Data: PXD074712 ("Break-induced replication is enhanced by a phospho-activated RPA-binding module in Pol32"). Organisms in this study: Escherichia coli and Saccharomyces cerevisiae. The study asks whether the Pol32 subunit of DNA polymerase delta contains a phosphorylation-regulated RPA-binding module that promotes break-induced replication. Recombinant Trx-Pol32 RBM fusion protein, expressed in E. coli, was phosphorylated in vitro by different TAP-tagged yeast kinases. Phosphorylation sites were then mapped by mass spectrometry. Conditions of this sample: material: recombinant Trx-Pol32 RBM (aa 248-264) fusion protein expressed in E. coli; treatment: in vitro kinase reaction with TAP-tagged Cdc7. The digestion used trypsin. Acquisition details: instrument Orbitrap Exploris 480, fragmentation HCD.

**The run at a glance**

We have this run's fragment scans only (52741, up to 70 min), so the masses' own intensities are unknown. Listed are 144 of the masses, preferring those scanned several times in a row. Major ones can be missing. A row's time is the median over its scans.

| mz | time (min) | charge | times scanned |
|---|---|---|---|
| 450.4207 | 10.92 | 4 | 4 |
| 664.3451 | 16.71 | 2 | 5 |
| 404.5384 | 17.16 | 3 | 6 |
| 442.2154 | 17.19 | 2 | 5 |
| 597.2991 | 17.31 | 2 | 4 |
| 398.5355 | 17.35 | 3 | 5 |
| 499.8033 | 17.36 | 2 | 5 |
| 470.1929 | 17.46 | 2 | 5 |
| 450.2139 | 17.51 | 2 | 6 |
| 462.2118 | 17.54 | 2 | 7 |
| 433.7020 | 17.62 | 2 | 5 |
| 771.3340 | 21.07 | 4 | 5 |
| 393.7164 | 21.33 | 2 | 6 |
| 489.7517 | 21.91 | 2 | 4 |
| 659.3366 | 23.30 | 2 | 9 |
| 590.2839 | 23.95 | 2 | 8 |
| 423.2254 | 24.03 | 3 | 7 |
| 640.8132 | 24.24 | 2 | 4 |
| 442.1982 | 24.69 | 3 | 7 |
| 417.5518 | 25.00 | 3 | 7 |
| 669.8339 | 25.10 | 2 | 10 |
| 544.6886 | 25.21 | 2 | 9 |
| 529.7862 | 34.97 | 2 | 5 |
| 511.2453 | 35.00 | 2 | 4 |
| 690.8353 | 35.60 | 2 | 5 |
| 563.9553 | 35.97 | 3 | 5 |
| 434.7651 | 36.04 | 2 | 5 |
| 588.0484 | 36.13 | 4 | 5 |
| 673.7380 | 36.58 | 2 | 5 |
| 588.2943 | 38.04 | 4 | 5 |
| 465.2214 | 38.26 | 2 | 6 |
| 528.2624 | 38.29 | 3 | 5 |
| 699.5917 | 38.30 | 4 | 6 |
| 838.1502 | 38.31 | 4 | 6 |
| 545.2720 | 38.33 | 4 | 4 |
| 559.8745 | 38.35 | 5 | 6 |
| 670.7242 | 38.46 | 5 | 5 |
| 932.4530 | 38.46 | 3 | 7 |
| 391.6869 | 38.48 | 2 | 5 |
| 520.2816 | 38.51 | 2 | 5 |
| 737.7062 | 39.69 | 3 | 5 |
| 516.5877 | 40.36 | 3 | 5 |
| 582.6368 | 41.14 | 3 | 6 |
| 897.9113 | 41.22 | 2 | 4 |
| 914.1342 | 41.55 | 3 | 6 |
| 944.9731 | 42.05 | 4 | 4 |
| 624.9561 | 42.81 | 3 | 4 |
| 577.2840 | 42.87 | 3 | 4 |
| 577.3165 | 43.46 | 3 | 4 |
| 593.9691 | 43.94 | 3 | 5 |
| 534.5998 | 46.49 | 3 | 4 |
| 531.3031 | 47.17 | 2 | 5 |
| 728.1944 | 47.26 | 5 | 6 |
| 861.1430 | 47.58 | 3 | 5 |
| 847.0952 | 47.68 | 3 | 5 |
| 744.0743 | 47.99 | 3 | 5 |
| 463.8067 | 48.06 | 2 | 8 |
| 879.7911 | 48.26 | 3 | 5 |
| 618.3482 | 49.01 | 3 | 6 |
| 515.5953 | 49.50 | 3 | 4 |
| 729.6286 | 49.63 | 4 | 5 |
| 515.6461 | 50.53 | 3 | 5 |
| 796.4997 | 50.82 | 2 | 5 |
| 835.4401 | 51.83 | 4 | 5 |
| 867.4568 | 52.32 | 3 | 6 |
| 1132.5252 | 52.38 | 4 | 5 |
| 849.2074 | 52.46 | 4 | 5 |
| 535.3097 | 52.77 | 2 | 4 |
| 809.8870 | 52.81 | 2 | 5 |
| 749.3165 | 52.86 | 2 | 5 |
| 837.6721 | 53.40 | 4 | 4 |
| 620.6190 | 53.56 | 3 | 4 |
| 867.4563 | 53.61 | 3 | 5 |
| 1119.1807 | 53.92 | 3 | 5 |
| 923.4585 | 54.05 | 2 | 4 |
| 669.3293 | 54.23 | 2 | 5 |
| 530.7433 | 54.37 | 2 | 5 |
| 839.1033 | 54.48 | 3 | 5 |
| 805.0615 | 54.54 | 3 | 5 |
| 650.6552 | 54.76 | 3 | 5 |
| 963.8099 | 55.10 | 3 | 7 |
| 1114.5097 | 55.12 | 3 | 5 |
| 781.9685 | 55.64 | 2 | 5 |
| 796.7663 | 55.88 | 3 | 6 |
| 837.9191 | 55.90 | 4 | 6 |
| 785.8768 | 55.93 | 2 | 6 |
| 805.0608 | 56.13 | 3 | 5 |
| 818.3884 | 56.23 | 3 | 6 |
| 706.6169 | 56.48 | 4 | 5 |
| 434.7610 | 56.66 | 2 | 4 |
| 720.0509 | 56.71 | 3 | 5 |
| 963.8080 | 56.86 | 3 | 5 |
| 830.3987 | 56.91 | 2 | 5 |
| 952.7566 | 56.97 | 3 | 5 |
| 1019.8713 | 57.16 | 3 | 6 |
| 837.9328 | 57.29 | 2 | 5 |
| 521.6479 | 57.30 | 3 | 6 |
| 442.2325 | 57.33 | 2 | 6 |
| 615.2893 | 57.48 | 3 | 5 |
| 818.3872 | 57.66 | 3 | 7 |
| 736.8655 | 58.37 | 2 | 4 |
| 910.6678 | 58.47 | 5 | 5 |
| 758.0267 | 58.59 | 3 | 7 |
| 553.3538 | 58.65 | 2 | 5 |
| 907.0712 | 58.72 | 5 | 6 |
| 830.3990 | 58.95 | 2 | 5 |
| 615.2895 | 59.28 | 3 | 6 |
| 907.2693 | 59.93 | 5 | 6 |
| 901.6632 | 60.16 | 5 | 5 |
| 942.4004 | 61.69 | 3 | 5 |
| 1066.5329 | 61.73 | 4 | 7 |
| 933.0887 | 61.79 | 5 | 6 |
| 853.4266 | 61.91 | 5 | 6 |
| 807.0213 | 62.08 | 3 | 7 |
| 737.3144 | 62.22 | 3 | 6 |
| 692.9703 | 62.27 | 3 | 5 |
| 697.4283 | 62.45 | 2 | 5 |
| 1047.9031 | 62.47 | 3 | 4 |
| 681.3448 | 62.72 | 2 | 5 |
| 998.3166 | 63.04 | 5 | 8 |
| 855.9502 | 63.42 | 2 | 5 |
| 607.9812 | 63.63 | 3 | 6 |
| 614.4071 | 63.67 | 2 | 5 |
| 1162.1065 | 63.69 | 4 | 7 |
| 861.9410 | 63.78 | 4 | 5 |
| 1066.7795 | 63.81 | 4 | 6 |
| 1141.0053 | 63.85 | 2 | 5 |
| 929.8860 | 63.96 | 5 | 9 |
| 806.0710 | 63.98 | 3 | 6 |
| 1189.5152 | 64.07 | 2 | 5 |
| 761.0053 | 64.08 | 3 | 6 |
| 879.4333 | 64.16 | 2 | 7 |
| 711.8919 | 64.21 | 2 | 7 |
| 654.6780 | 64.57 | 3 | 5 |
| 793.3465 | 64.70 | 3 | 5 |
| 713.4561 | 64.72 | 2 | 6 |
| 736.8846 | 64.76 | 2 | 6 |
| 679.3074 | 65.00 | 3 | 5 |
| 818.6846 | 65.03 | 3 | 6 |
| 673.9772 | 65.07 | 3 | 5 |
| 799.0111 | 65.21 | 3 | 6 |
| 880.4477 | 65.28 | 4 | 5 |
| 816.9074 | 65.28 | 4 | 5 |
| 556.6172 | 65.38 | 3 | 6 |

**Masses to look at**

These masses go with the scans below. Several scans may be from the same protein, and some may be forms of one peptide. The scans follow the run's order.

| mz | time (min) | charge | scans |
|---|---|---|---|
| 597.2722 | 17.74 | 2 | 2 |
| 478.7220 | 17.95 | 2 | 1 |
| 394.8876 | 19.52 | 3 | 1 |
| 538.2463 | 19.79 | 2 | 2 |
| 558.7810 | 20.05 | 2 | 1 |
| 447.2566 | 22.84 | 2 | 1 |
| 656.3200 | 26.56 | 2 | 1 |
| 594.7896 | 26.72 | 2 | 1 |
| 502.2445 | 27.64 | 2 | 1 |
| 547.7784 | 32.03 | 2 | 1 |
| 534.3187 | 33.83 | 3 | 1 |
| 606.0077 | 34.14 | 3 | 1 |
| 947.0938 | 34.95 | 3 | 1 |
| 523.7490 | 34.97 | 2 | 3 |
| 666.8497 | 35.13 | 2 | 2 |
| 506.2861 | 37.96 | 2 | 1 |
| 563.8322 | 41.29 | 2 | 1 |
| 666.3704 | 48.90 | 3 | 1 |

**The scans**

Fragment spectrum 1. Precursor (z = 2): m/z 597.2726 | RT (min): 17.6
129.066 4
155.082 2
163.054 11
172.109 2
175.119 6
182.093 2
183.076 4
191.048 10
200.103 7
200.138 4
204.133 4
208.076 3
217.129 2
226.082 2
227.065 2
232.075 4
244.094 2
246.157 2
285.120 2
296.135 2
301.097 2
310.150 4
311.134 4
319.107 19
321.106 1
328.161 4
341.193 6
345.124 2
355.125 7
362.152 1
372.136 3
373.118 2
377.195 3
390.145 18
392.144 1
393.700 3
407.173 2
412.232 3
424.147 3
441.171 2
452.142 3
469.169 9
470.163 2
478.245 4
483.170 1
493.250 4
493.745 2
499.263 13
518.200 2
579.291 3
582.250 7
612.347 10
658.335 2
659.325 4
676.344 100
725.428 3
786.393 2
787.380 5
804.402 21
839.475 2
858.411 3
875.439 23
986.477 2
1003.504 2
Best hit: SCQAQPTTMAR
Estimated probability: 0.99
Annotated peaks:
676.34	y6
875.44	y8
804.40	y7
319.11	b3
390.15	b4
163.05	a2
191.05	b2
200.10	internal QA
175.12	y1
787.38	y7-NH3
493.25	y9-H2O 2+
659.33	y6-NH3
328.16	internal QAQ
478.25	y4
232.08	internal CQ
579.29	y5
377.20	y3
858.41	y8-NH3
393.70	y7-H2O 2+
372.14	b4-H2O
658.34	y6-H2O
493.75	y9-NH3 2+
373.12	b4-NH3
172.11	internal QA-CO
1003.50	y9
301.10	b3-H2O
518.20	b5
986.48	y9-NH3
786.39	y7-H2O
246.16	y2

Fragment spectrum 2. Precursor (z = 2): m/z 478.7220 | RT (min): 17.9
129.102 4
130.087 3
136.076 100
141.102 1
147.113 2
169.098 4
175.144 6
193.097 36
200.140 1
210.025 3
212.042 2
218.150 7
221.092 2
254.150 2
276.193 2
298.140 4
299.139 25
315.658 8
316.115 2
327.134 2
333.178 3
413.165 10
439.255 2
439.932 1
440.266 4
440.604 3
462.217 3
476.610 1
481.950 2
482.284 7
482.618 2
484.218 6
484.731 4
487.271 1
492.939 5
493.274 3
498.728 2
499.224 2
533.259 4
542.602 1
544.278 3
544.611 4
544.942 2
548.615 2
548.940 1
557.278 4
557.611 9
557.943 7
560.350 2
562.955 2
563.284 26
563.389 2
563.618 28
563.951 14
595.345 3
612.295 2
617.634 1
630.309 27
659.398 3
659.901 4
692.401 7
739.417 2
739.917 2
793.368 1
Best hit: YYPAEDAK
Estimated probability: 0.99
Annotated peaks:
136.08	imm. Y
630.31	y6
299.14	a2
413.17	internal PAED
315.66	y6 2+
218.15	y2
533.26	y5
129.10	y1-H2O
298.14	internal PAE
169.10	internal PA
130.09	y1-NH3
462.22	y4
333.18	y3
147.11	y1
327.13	b2
316.12	internal AED
612.30	y6-H2O
141.10	internal PA-CO
793.37	y7
200.14	y2-H2O

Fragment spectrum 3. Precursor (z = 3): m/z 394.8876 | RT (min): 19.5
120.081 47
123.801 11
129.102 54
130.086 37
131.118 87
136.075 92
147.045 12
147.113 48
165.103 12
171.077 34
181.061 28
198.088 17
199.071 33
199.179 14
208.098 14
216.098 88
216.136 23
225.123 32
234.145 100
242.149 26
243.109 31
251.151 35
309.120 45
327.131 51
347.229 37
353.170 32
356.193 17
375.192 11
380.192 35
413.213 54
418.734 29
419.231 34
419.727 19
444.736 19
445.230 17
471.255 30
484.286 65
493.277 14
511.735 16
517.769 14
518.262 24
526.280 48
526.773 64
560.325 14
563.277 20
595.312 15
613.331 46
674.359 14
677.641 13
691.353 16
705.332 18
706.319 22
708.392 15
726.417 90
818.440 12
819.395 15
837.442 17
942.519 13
Best hit: IQSQLEHLSK
Estimated probability: 0.99
Annotated peaks:
234.15	y2
726.42	y6
216.10	internal QS
484.29	y4
526.77	y9-NH3 2+
129.10	y1-H2O
526.28	y9-H2O 2+
147.11	y1
613.33	y5
130.09	y1-NH3
347.23	y3
251.15	internal HL
380.19	internal LEH
419.23	y7-NH3 2+
225.12	b2-NH3
471.26	y8 2+
418.73	y7-H2O 2+
242.15	b2
216.14	y2-H2O
837.44	y7-NH3
198.09	internal QS-H2O
595.31	y5-H2O
819.40	b7-NH3
493.28	internal LEHL

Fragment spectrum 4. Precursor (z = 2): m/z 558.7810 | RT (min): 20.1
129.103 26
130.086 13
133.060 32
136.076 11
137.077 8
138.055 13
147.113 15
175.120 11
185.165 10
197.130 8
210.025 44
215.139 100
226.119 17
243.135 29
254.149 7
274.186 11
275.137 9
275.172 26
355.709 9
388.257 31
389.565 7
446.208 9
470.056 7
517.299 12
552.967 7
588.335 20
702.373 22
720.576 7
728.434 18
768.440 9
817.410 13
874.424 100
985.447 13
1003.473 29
Best hit: LEGN(+0.98)NAELGAK
Estimated probability: 0.90
Also possible: LEGNN(+0.98)AELGAK (confidence 0.10)
Annotated peaks for the first candidate:
874.42	y9
215.14	a2
388.26	y4
243.14	b2
1003.47	y10
275.17	y3
129.10	y1-H2O
702.37	y7
588.34	y6
147.11	y1
985.45	y10-H2O
817.41	y8
130.09	y1-NH3
517.30	y5

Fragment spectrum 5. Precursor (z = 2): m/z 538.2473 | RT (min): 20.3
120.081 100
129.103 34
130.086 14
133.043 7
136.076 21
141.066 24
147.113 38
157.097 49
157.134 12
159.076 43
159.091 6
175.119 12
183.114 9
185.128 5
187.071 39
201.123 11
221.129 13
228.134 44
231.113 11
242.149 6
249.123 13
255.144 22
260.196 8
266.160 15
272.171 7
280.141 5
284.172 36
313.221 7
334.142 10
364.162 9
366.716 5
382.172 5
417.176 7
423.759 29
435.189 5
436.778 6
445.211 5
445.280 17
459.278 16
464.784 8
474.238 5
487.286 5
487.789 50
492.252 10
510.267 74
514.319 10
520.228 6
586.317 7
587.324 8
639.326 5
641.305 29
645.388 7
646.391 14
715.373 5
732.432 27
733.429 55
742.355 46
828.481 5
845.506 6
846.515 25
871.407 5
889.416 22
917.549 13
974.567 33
Best hit: GEFTMPEHK
Estimated probability: 0.99
Annotated peaks:
120.08	imm. F
510.27	y4
742.36	y6
159.08	a2
187.07	b2
147.11	y1
284.17	y2
129.10	y1-H2O
641.31	y5
889.42	y7
266.16	y2-H2O
130.09	y1-NH3
249.12	internal FT
221.13	internal FT-CO
231.11	internal FT-H2O
334.14	b3
492.25	y4-H2O
364.16	internal PEH
417.18	b4-H2O
445.21	y7 2+
435.19	b4
871.41	y7-H2O

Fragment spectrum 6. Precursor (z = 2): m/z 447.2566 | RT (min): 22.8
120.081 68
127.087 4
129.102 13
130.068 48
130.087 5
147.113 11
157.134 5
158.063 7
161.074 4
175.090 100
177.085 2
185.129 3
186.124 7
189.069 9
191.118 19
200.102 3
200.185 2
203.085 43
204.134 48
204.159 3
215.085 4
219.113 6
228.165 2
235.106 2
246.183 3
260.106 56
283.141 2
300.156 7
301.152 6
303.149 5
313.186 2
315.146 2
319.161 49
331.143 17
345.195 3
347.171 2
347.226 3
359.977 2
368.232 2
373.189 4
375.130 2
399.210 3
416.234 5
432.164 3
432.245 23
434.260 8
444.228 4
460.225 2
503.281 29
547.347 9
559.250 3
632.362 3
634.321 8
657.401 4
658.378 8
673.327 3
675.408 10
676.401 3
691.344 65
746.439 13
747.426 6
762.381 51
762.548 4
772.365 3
Best hit: FAQLSTVK
Estimated probability: 0.99
Annotated peaks:
120.08	imm. F
191.12	a2
129.10	y1-H2O
746.44	y7
147.11	y1
675.41	y6
547.35	y5
434.26	y4
658.38	y6-NH3
219.11	b2
130.09	y1-NH3
657.40	y6-H2O
246.18	y2
347.23	y3
347.17	b3
Looks chimeric with: MAGMAIDGK, charge 2, m/z 447.21; its peaks: b2 203.09, y2 204.13, b3 260.11, y3 319.16, y4 432.25, y5 503.28, y6 634.32, y7 691.34, y8 762.38

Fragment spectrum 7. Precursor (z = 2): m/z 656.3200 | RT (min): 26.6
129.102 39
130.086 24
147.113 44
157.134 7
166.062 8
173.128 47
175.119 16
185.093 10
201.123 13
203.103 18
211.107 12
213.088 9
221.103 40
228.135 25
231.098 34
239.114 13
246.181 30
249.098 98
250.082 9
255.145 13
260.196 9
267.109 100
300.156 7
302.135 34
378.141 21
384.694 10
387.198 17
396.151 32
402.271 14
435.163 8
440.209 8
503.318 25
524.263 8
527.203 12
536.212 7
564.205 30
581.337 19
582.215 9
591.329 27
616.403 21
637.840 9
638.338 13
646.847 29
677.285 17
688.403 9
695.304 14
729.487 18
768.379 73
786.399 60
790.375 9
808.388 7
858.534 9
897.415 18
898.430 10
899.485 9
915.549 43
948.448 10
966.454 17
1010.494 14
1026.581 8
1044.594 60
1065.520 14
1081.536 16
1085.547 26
Best hit: TEALEPFHPDR
Estimated probability: 0.99
Annotated peaks:
768.38	y6
231.10	b2
302.14	b3
897.42	y7
203.10	a2
387.20	y3
175.12	y1
1081.54	y9
1010.49	y8
384.69	y6 2+
213.09	b2-H2O
524.26	y4
440.21	y7-H2O 2+

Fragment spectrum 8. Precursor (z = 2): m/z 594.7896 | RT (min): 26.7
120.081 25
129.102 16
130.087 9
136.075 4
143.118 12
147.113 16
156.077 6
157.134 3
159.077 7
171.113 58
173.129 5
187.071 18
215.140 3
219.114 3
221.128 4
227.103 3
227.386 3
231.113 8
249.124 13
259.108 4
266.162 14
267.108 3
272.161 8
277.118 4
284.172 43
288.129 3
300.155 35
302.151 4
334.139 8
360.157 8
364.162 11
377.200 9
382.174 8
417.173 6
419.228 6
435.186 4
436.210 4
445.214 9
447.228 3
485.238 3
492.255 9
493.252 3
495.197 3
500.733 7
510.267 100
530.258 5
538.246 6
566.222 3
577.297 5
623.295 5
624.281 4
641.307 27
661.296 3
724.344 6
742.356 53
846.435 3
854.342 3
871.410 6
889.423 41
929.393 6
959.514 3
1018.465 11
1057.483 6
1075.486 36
Compared with scan 5, the neutral mass is about 113.08 Da heavier. The peaks in common include that scan's y1, y2, y4, y5, y6, y7 and y7 2+. Shifted by that mass: that scan's b2 to 300.16 (b3 here), b3 to 447.23 (b4 here).
Best hit: LGEFTMPEHK
Estimated probability: 0.99
Annotated peaks:
510.27	y4
171.11	b2
742.36	y6
284.17	y2
889.42	y7
1075.49	y9
300.16	b3
641.31	y5
120.08	imm. F
187.07	internal GE
147.11	y1
129.10	y1-H2O
266.16	y2-H2O
249.12	internal FT
143.12	a2
364.16	internal PEH
1018.47	y8
445.21	y7 2+
130.09	y1-NH3
492.26	y4-H2O
334.14	internal GEF
272.16	a3
231.11	internal FT-H2O
159.08	internal GE-CO
500.73	y8-H2O 2+
871.41	y7-H2O
1057.48	y9-H2O
538.25	y9 2+
419.23	a4
724.34	y6-H2O
623.30	y5-H2O
530.26	b5-H2O
624.28	y5-NH3
277.12	internal EF
436.21	y7-H2O 2+
435.19	internal GEFT
259.11	internal EF-H2O
221.13	internal FT-CO
227.10	internal PE
447.23	b4
267.11	internal EH
661.30	b6-H2O

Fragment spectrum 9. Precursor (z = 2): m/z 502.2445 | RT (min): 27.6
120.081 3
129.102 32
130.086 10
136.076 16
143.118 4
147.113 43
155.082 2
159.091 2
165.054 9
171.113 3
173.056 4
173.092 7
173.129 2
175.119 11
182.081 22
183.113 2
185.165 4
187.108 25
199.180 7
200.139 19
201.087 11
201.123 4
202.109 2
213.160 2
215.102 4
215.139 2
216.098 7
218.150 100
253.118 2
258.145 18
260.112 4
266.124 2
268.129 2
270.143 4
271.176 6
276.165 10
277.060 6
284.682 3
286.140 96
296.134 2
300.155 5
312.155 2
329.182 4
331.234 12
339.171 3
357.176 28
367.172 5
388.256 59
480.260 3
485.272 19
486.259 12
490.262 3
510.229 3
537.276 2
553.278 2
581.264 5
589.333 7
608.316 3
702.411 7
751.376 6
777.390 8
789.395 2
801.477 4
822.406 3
Best hit: DVTGHAIGAY
Estimated probability: 0.55
Annotated peaks:
187.11	a2
182.08	y1
136.08	imm. Y
751.38	b8
581.26	b6
215.10	b2
822.41	b9
510.23	b5
253.12	y2
789.40	y8

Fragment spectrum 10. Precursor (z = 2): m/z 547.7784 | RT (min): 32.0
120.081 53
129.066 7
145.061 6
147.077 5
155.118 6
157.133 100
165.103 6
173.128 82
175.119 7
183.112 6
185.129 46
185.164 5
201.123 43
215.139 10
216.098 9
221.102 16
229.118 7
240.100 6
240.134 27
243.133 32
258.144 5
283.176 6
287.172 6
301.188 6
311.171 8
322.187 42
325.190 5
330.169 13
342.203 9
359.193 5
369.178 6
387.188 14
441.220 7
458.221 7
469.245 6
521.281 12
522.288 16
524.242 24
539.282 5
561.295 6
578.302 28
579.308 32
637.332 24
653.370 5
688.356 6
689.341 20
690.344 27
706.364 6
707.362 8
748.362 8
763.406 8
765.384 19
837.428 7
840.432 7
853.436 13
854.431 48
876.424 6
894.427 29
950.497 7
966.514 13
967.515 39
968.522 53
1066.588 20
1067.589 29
Best hit: SLEQISDFR
Estimated probability: 0.99
Annotated peaks:
173.13	a2
120.08	imm. F
201.12	b2
322.19	y2
894.43	y7
524.24	y4
637.33	y5
765.38	y6
330.17	b3
748.36	y6-NH3
175.12	y1
458.22	b4
183.11	b2-H2O
876.42	y7-H2O

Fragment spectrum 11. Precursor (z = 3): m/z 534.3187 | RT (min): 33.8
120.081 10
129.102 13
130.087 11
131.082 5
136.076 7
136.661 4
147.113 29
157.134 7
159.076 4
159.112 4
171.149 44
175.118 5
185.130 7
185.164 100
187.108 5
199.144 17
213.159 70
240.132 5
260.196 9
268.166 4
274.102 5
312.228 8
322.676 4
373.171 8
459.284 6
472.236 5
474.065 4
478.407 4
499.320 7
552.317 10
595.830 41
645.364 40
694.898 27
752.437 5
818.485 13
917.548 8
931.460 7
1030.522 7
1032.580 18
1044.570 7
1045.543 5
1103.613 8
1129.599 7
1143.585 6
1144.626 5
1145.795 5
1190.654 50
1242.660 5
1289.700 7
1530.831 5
Best hit: VLVVSADVYRPAAIK
Estimated probability: 0.99
Annotated peaks:
185.16	a2
213.16	b2
1190.65	y11
171.15	internal VV-CO
595.83	y11 2+
645.36	y12 2+
147.11	y1
694.90	y13 2+
1032.58	y9
199.14	internal VV
129.10	y1-H2O
818.49	y7
130.09	y1-NH3
552.32	y10 2+
260.20	y2
1103.61	y10
373.17	internal VSAD
917.55	y8
312.23	b3
1289.70	y12
136.08	imm. Y
499.32	y5
459.28	y8 2+
240.13	internal PAA
274.10	internal SAD
131.08	internal SA-CO
187.11	internal VS
159.11	internal VS-CO
159.08	internal SA

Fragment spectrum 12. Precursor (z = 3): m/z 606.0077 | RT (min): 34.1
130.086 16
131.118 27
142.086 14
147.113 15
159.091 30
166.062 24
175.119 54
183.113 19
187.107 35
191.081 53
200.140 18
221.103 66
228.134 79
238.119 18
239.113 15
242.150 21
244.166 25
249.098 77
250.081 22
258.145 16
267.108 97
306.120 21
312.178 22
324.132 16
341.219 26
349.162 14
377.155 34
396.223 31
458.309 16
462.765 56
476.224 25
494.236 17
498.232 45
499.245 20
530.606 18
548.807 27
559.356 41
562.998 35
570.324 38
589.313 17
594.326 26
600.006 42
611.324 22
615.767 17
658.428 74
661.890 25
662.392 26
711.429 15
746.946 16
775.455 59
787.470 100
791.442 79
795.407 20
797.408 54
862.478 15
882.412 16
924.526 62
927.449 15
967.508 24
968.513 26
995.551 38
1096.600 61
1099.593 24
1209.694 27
Best hit: EHGAVILTAHEVTGLIR
Estimated probability: 0.99
Annotated peaks:
787.47	y7
267.11	b2
228.13	internal GAV
249.10	b2-H2O
658.43	y6
924.53	y8
1096.60	y10
775.46	y15 2+
462.77	y8 2+
175.12	y1
600.01	p-H2O 3+
559.36	y5
995.55	y9
377.16	b4-H2O
1209.69	y11
548.81	y10 2+
341.22	internal GAVI
662.39	y12 2+ M+1
476.22	b5-H2O
661.89	y12 2+
306.12	b3-H2O
589.31	b6-H2O
494.24	b5
258.15	internal VTG
324.13	b3
458.31	y4
746.95	y14 2+
711.43	y13 2+
239.11	a2

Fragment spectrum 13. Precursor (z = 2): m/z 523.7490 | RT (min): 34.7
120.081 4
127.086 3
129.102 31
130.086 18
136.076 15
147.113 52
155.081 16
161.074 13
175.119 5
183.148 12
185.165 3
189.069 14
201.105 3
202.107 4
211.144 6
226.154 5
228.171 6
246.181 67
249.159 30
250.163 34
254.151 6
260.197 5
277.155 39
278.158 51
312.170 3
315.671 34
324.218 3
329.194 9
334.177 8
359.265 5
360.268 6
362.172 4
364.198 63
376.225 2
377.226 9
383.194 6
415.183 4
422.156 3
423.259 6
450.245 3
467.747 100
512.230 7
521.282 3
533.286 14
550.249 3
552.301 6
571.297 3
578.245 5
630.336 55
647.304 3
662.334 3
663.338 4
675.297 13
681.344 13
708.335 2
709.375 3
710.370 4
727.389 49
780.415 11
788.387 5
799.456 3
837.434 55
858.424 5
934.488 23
Best hit: GMMPPGFPGR
Estimated probability: 0.99
Annotated peaks:
364.20	y7 2+
630.34	y6
727.39	y7
315.67	y6 2+
189.07	b2
533.29	y5
161.07	a2
329.19	y3
175.12	y1
858.42	y8
120.08	imm. F
312.17	y3-NH3

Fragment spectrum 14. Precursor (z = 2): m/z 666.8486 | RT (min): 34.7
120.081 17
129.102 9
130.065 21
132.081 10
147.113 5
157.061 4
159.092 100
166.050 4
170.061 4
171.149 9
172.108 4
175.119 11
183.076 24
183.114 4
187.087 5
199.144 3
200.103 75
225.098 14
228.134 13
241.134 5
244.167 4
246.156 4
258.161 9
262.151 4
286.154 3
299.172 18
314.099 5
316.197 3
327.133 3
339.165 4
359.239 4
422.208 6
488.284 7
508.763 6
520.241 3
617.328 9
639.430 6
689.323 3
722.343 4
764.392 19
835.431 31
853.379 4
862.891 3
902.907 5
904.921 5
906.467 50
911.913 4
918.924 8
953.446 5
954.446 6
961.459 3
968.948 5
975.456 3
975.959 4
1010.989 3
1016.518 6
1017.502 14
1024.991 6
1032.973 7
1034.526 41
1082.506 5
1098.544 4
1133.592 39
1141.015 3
Best hit: AQVQAAFEEIAR
Estimated probability: 0.99
Annotated peaks:
200.10	b2
906.47	y8
1034.53	y9
1133.59	y10
835.43	y7
183.08	b2-NH3
764.39	y6
299.17	b3
120.08	imm. F
1017.50	y9-NH3
228.13	internal QV
175.12	y1
617.33	y5
488.28	y4
508.76	y9-H2O 2+
1016.52	y9-H2O
246.16	y2
172.11	a2
359.24	y3

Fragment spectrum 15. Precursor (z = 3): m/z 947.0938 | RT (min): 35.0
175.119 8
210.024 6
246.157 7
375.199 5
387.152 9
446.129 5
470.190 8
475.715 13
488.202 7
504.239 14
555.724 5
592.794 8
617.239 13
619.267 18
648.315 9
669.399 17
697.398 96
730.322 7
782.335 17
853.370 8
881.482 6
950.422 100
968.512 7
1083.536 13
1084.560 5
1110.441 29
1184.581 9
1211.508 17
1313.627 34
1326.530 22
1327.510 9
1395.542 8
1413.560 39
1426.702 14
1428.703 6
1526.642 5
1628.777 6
Best hit: REQLGLPSSDTEISDTC(+57.02)PAYDEEAR
Estimated probability: 0.99
Annotated peaks:
950.42	y8
697.40	b6
1413.56	y12
1313.63	b12
1110.44	y9
1326.53	y11
619.27	y5
782.34	y6
1211.51	y10
669.40	a6
1426.70	b13
504.24	y4
617.24	internal PSSDTE
1083.54	b10
475.72	y8 2+
1184.58	b11
648.32	b12-H2O 2+
387.15	internal PSSD
1395.54	y12-H2O
175.12	y1
853.37	y7
592.79	b11 2+
246.16	y2
968.51	b9
881.48	b8
1628.78	b15
1526.64	y13
555.72	y9 2+
375.20	y3

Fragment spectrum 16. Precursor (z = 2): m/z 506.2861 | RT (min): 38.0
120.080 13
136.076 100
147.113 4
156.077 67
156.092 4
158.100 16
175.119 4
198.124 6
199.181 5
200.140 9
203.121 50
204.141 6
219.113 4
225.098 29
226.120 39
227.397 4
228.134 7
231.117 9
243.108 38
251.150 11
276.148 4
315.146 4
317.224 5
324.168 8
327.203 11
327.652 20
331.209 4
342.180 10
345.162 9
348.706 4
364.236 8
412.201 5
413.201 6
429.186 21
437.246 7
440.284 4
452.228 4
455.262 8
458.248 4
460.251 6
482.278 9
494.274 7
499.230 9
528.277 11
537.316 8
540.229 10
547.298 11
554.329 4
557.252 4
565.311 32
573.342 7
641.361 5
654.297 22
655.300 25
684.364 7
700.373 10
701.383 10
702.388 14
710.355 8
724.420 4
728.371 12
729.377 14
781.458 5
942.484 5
Best hit: MVNLVIVSH
Estimated probability: 0.99
Annotated peaks:
156.08	y1
203.12	a2
243.11	y2
225.10	y2-H2O
327.20	internal VNL
342.18	y3
231.12	b2
345.16	b3
324.17	y3-H2O
455.26	y4
437.25	y4-H2O
228.13	y4 2+
781.46	y7
440.28	internal NLVI
554.33	y5
458.25	b4

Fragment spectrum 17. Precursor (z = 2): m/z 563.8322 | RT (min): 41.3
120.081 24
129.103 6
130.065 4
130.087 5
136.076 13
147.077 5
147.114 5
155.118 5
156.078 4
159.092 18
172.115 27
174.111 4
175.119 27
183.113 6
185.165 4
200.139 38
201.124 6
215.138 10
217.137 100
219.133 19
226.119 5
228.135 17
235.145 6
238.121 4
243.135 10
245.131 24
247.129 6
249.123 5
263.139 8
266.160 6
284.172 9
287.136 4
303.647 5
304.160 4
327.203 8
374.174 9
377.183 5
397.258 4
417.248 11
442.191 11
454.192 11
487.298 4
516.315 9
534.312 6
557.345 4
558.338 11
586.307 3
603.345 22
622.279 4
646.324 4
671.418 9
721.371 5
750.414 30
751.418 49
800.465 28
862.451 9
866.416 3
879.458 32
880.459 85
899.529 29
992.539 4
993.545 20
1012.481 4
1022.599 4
Best hit: NLVELAQLAR
Estimated probability: 0.99
Annotated peaks:
200.14	a2
750.41	b7-H2O
899.53	y8
800.47	y7
175.12	y1
228.14	b2
558.34	y5
671.42	y6
327.20	b3
487.30	y4

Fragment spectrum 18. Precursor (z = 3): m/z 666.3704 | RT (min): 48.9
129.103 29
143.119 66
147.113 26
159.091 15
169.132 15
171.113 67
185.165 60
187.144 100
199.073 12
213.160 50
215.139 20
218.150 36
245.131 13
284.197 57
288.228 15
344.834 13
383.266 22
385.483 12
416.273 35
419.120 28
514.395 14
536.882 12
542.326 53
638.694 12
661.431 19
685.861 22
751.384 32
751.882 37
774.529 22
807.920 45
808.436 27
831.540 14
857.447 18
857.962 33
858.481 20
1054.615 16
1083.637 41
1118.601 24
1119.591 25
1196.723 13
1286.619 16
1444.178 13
Best hit: AVIVIMGDDPKEDLAVLAK
Estimated probability: 0.99
Annotated peaks:
171.11	b2
143.12	a2
185.17	internal VI-CO
284.20	b3
542.33	y10 2+
213.16	internal VI
807.92	y15 2+
1083.64	y10
751.88	y14 2+ M+1
218.15	y2
751.38	y14 2+
129.10	y1-H2O
419.12	internal MGDD
147.11	y1
685.86	y13 2+
383.27	b4
858.48	y8
857.45	y16 2+
245.13	internal IM

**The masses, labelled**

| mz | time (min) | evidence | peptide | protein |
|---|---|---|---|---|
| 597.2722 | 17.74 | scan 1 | SCQAQPTTMAR | CSN3 of Bos taurus, a contaminant |
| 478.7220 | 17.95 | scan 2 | YYPAEDAK | rob |
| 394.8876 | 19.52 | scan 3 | IQSQLEHLSK | hexR |
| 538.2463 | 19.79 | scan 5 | GEFTMPEHK | rob |
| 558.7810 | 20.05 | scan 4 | LEGN(+0.98)NAELGAK (site uncertain) | sucC |
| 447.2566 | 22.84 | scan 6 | FAQLSTVK | yieE |
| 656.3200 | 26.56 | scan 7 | TEALEPFHPDR | ffh |
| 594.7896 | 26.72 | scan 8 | LGEFTMPEHK | rob |
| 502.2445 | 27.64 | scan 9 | DVTGHAIGAY (uncertain) | rob, if the peptide is right |
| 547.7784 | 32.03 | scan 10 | SLEQISDFR | rob |
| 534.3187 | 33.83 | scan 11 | VLVVSADVYRPAAIK | ffh |
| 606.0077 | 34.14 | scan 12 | EHGAVILTAHEVTGLIR | glpA |
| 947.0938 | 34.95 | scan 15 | REQLGLPSSDTEISDTC(+57.02)PAYDEEAR | dhaM |
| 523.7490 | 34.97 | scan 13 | GMMPPGFPGR | ffh |
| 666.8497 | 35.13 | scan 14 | AQVQAAFEEIAR | hybE |
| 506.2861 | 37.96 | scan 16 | MVNLVIVSH | dhaM |
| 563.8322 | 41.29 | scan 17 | NLVELAQLAR | hexR |
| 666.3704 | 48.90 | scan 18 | AVIVIMGDDPKEDLAVLAK | dcrB |

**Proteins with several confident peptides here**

- Scans 2, 5, 8 and 10: 4 peptides of Right origin-binding protein (rob, P0ACI1). These scans cover residues 120-129, 148-156 and 264-271 of its 289 residues. Scan 9 may belong here too.
- Scans 3 and 17: 2 peptides of HTH-type transcriptional regulator HexR (hexR, P46118). These scans cover residues 7-16 and 190-199 of its 289 residues.
- Scans 7, 11 and 13: 3 peptides of Signal recognition particle protein (ffh, P0AGD9). These scans cover residues 132-146, 279-289 and 444-453 of its 453 residues.
- Scans 15 and 16: 2 peptides of PEP-dependent dihydroxyacetone kinase, phosphoryl donor subunit DhaM (dhaM, P37349). These scans cover residues 1-9 and 132-156 of its 472 residues.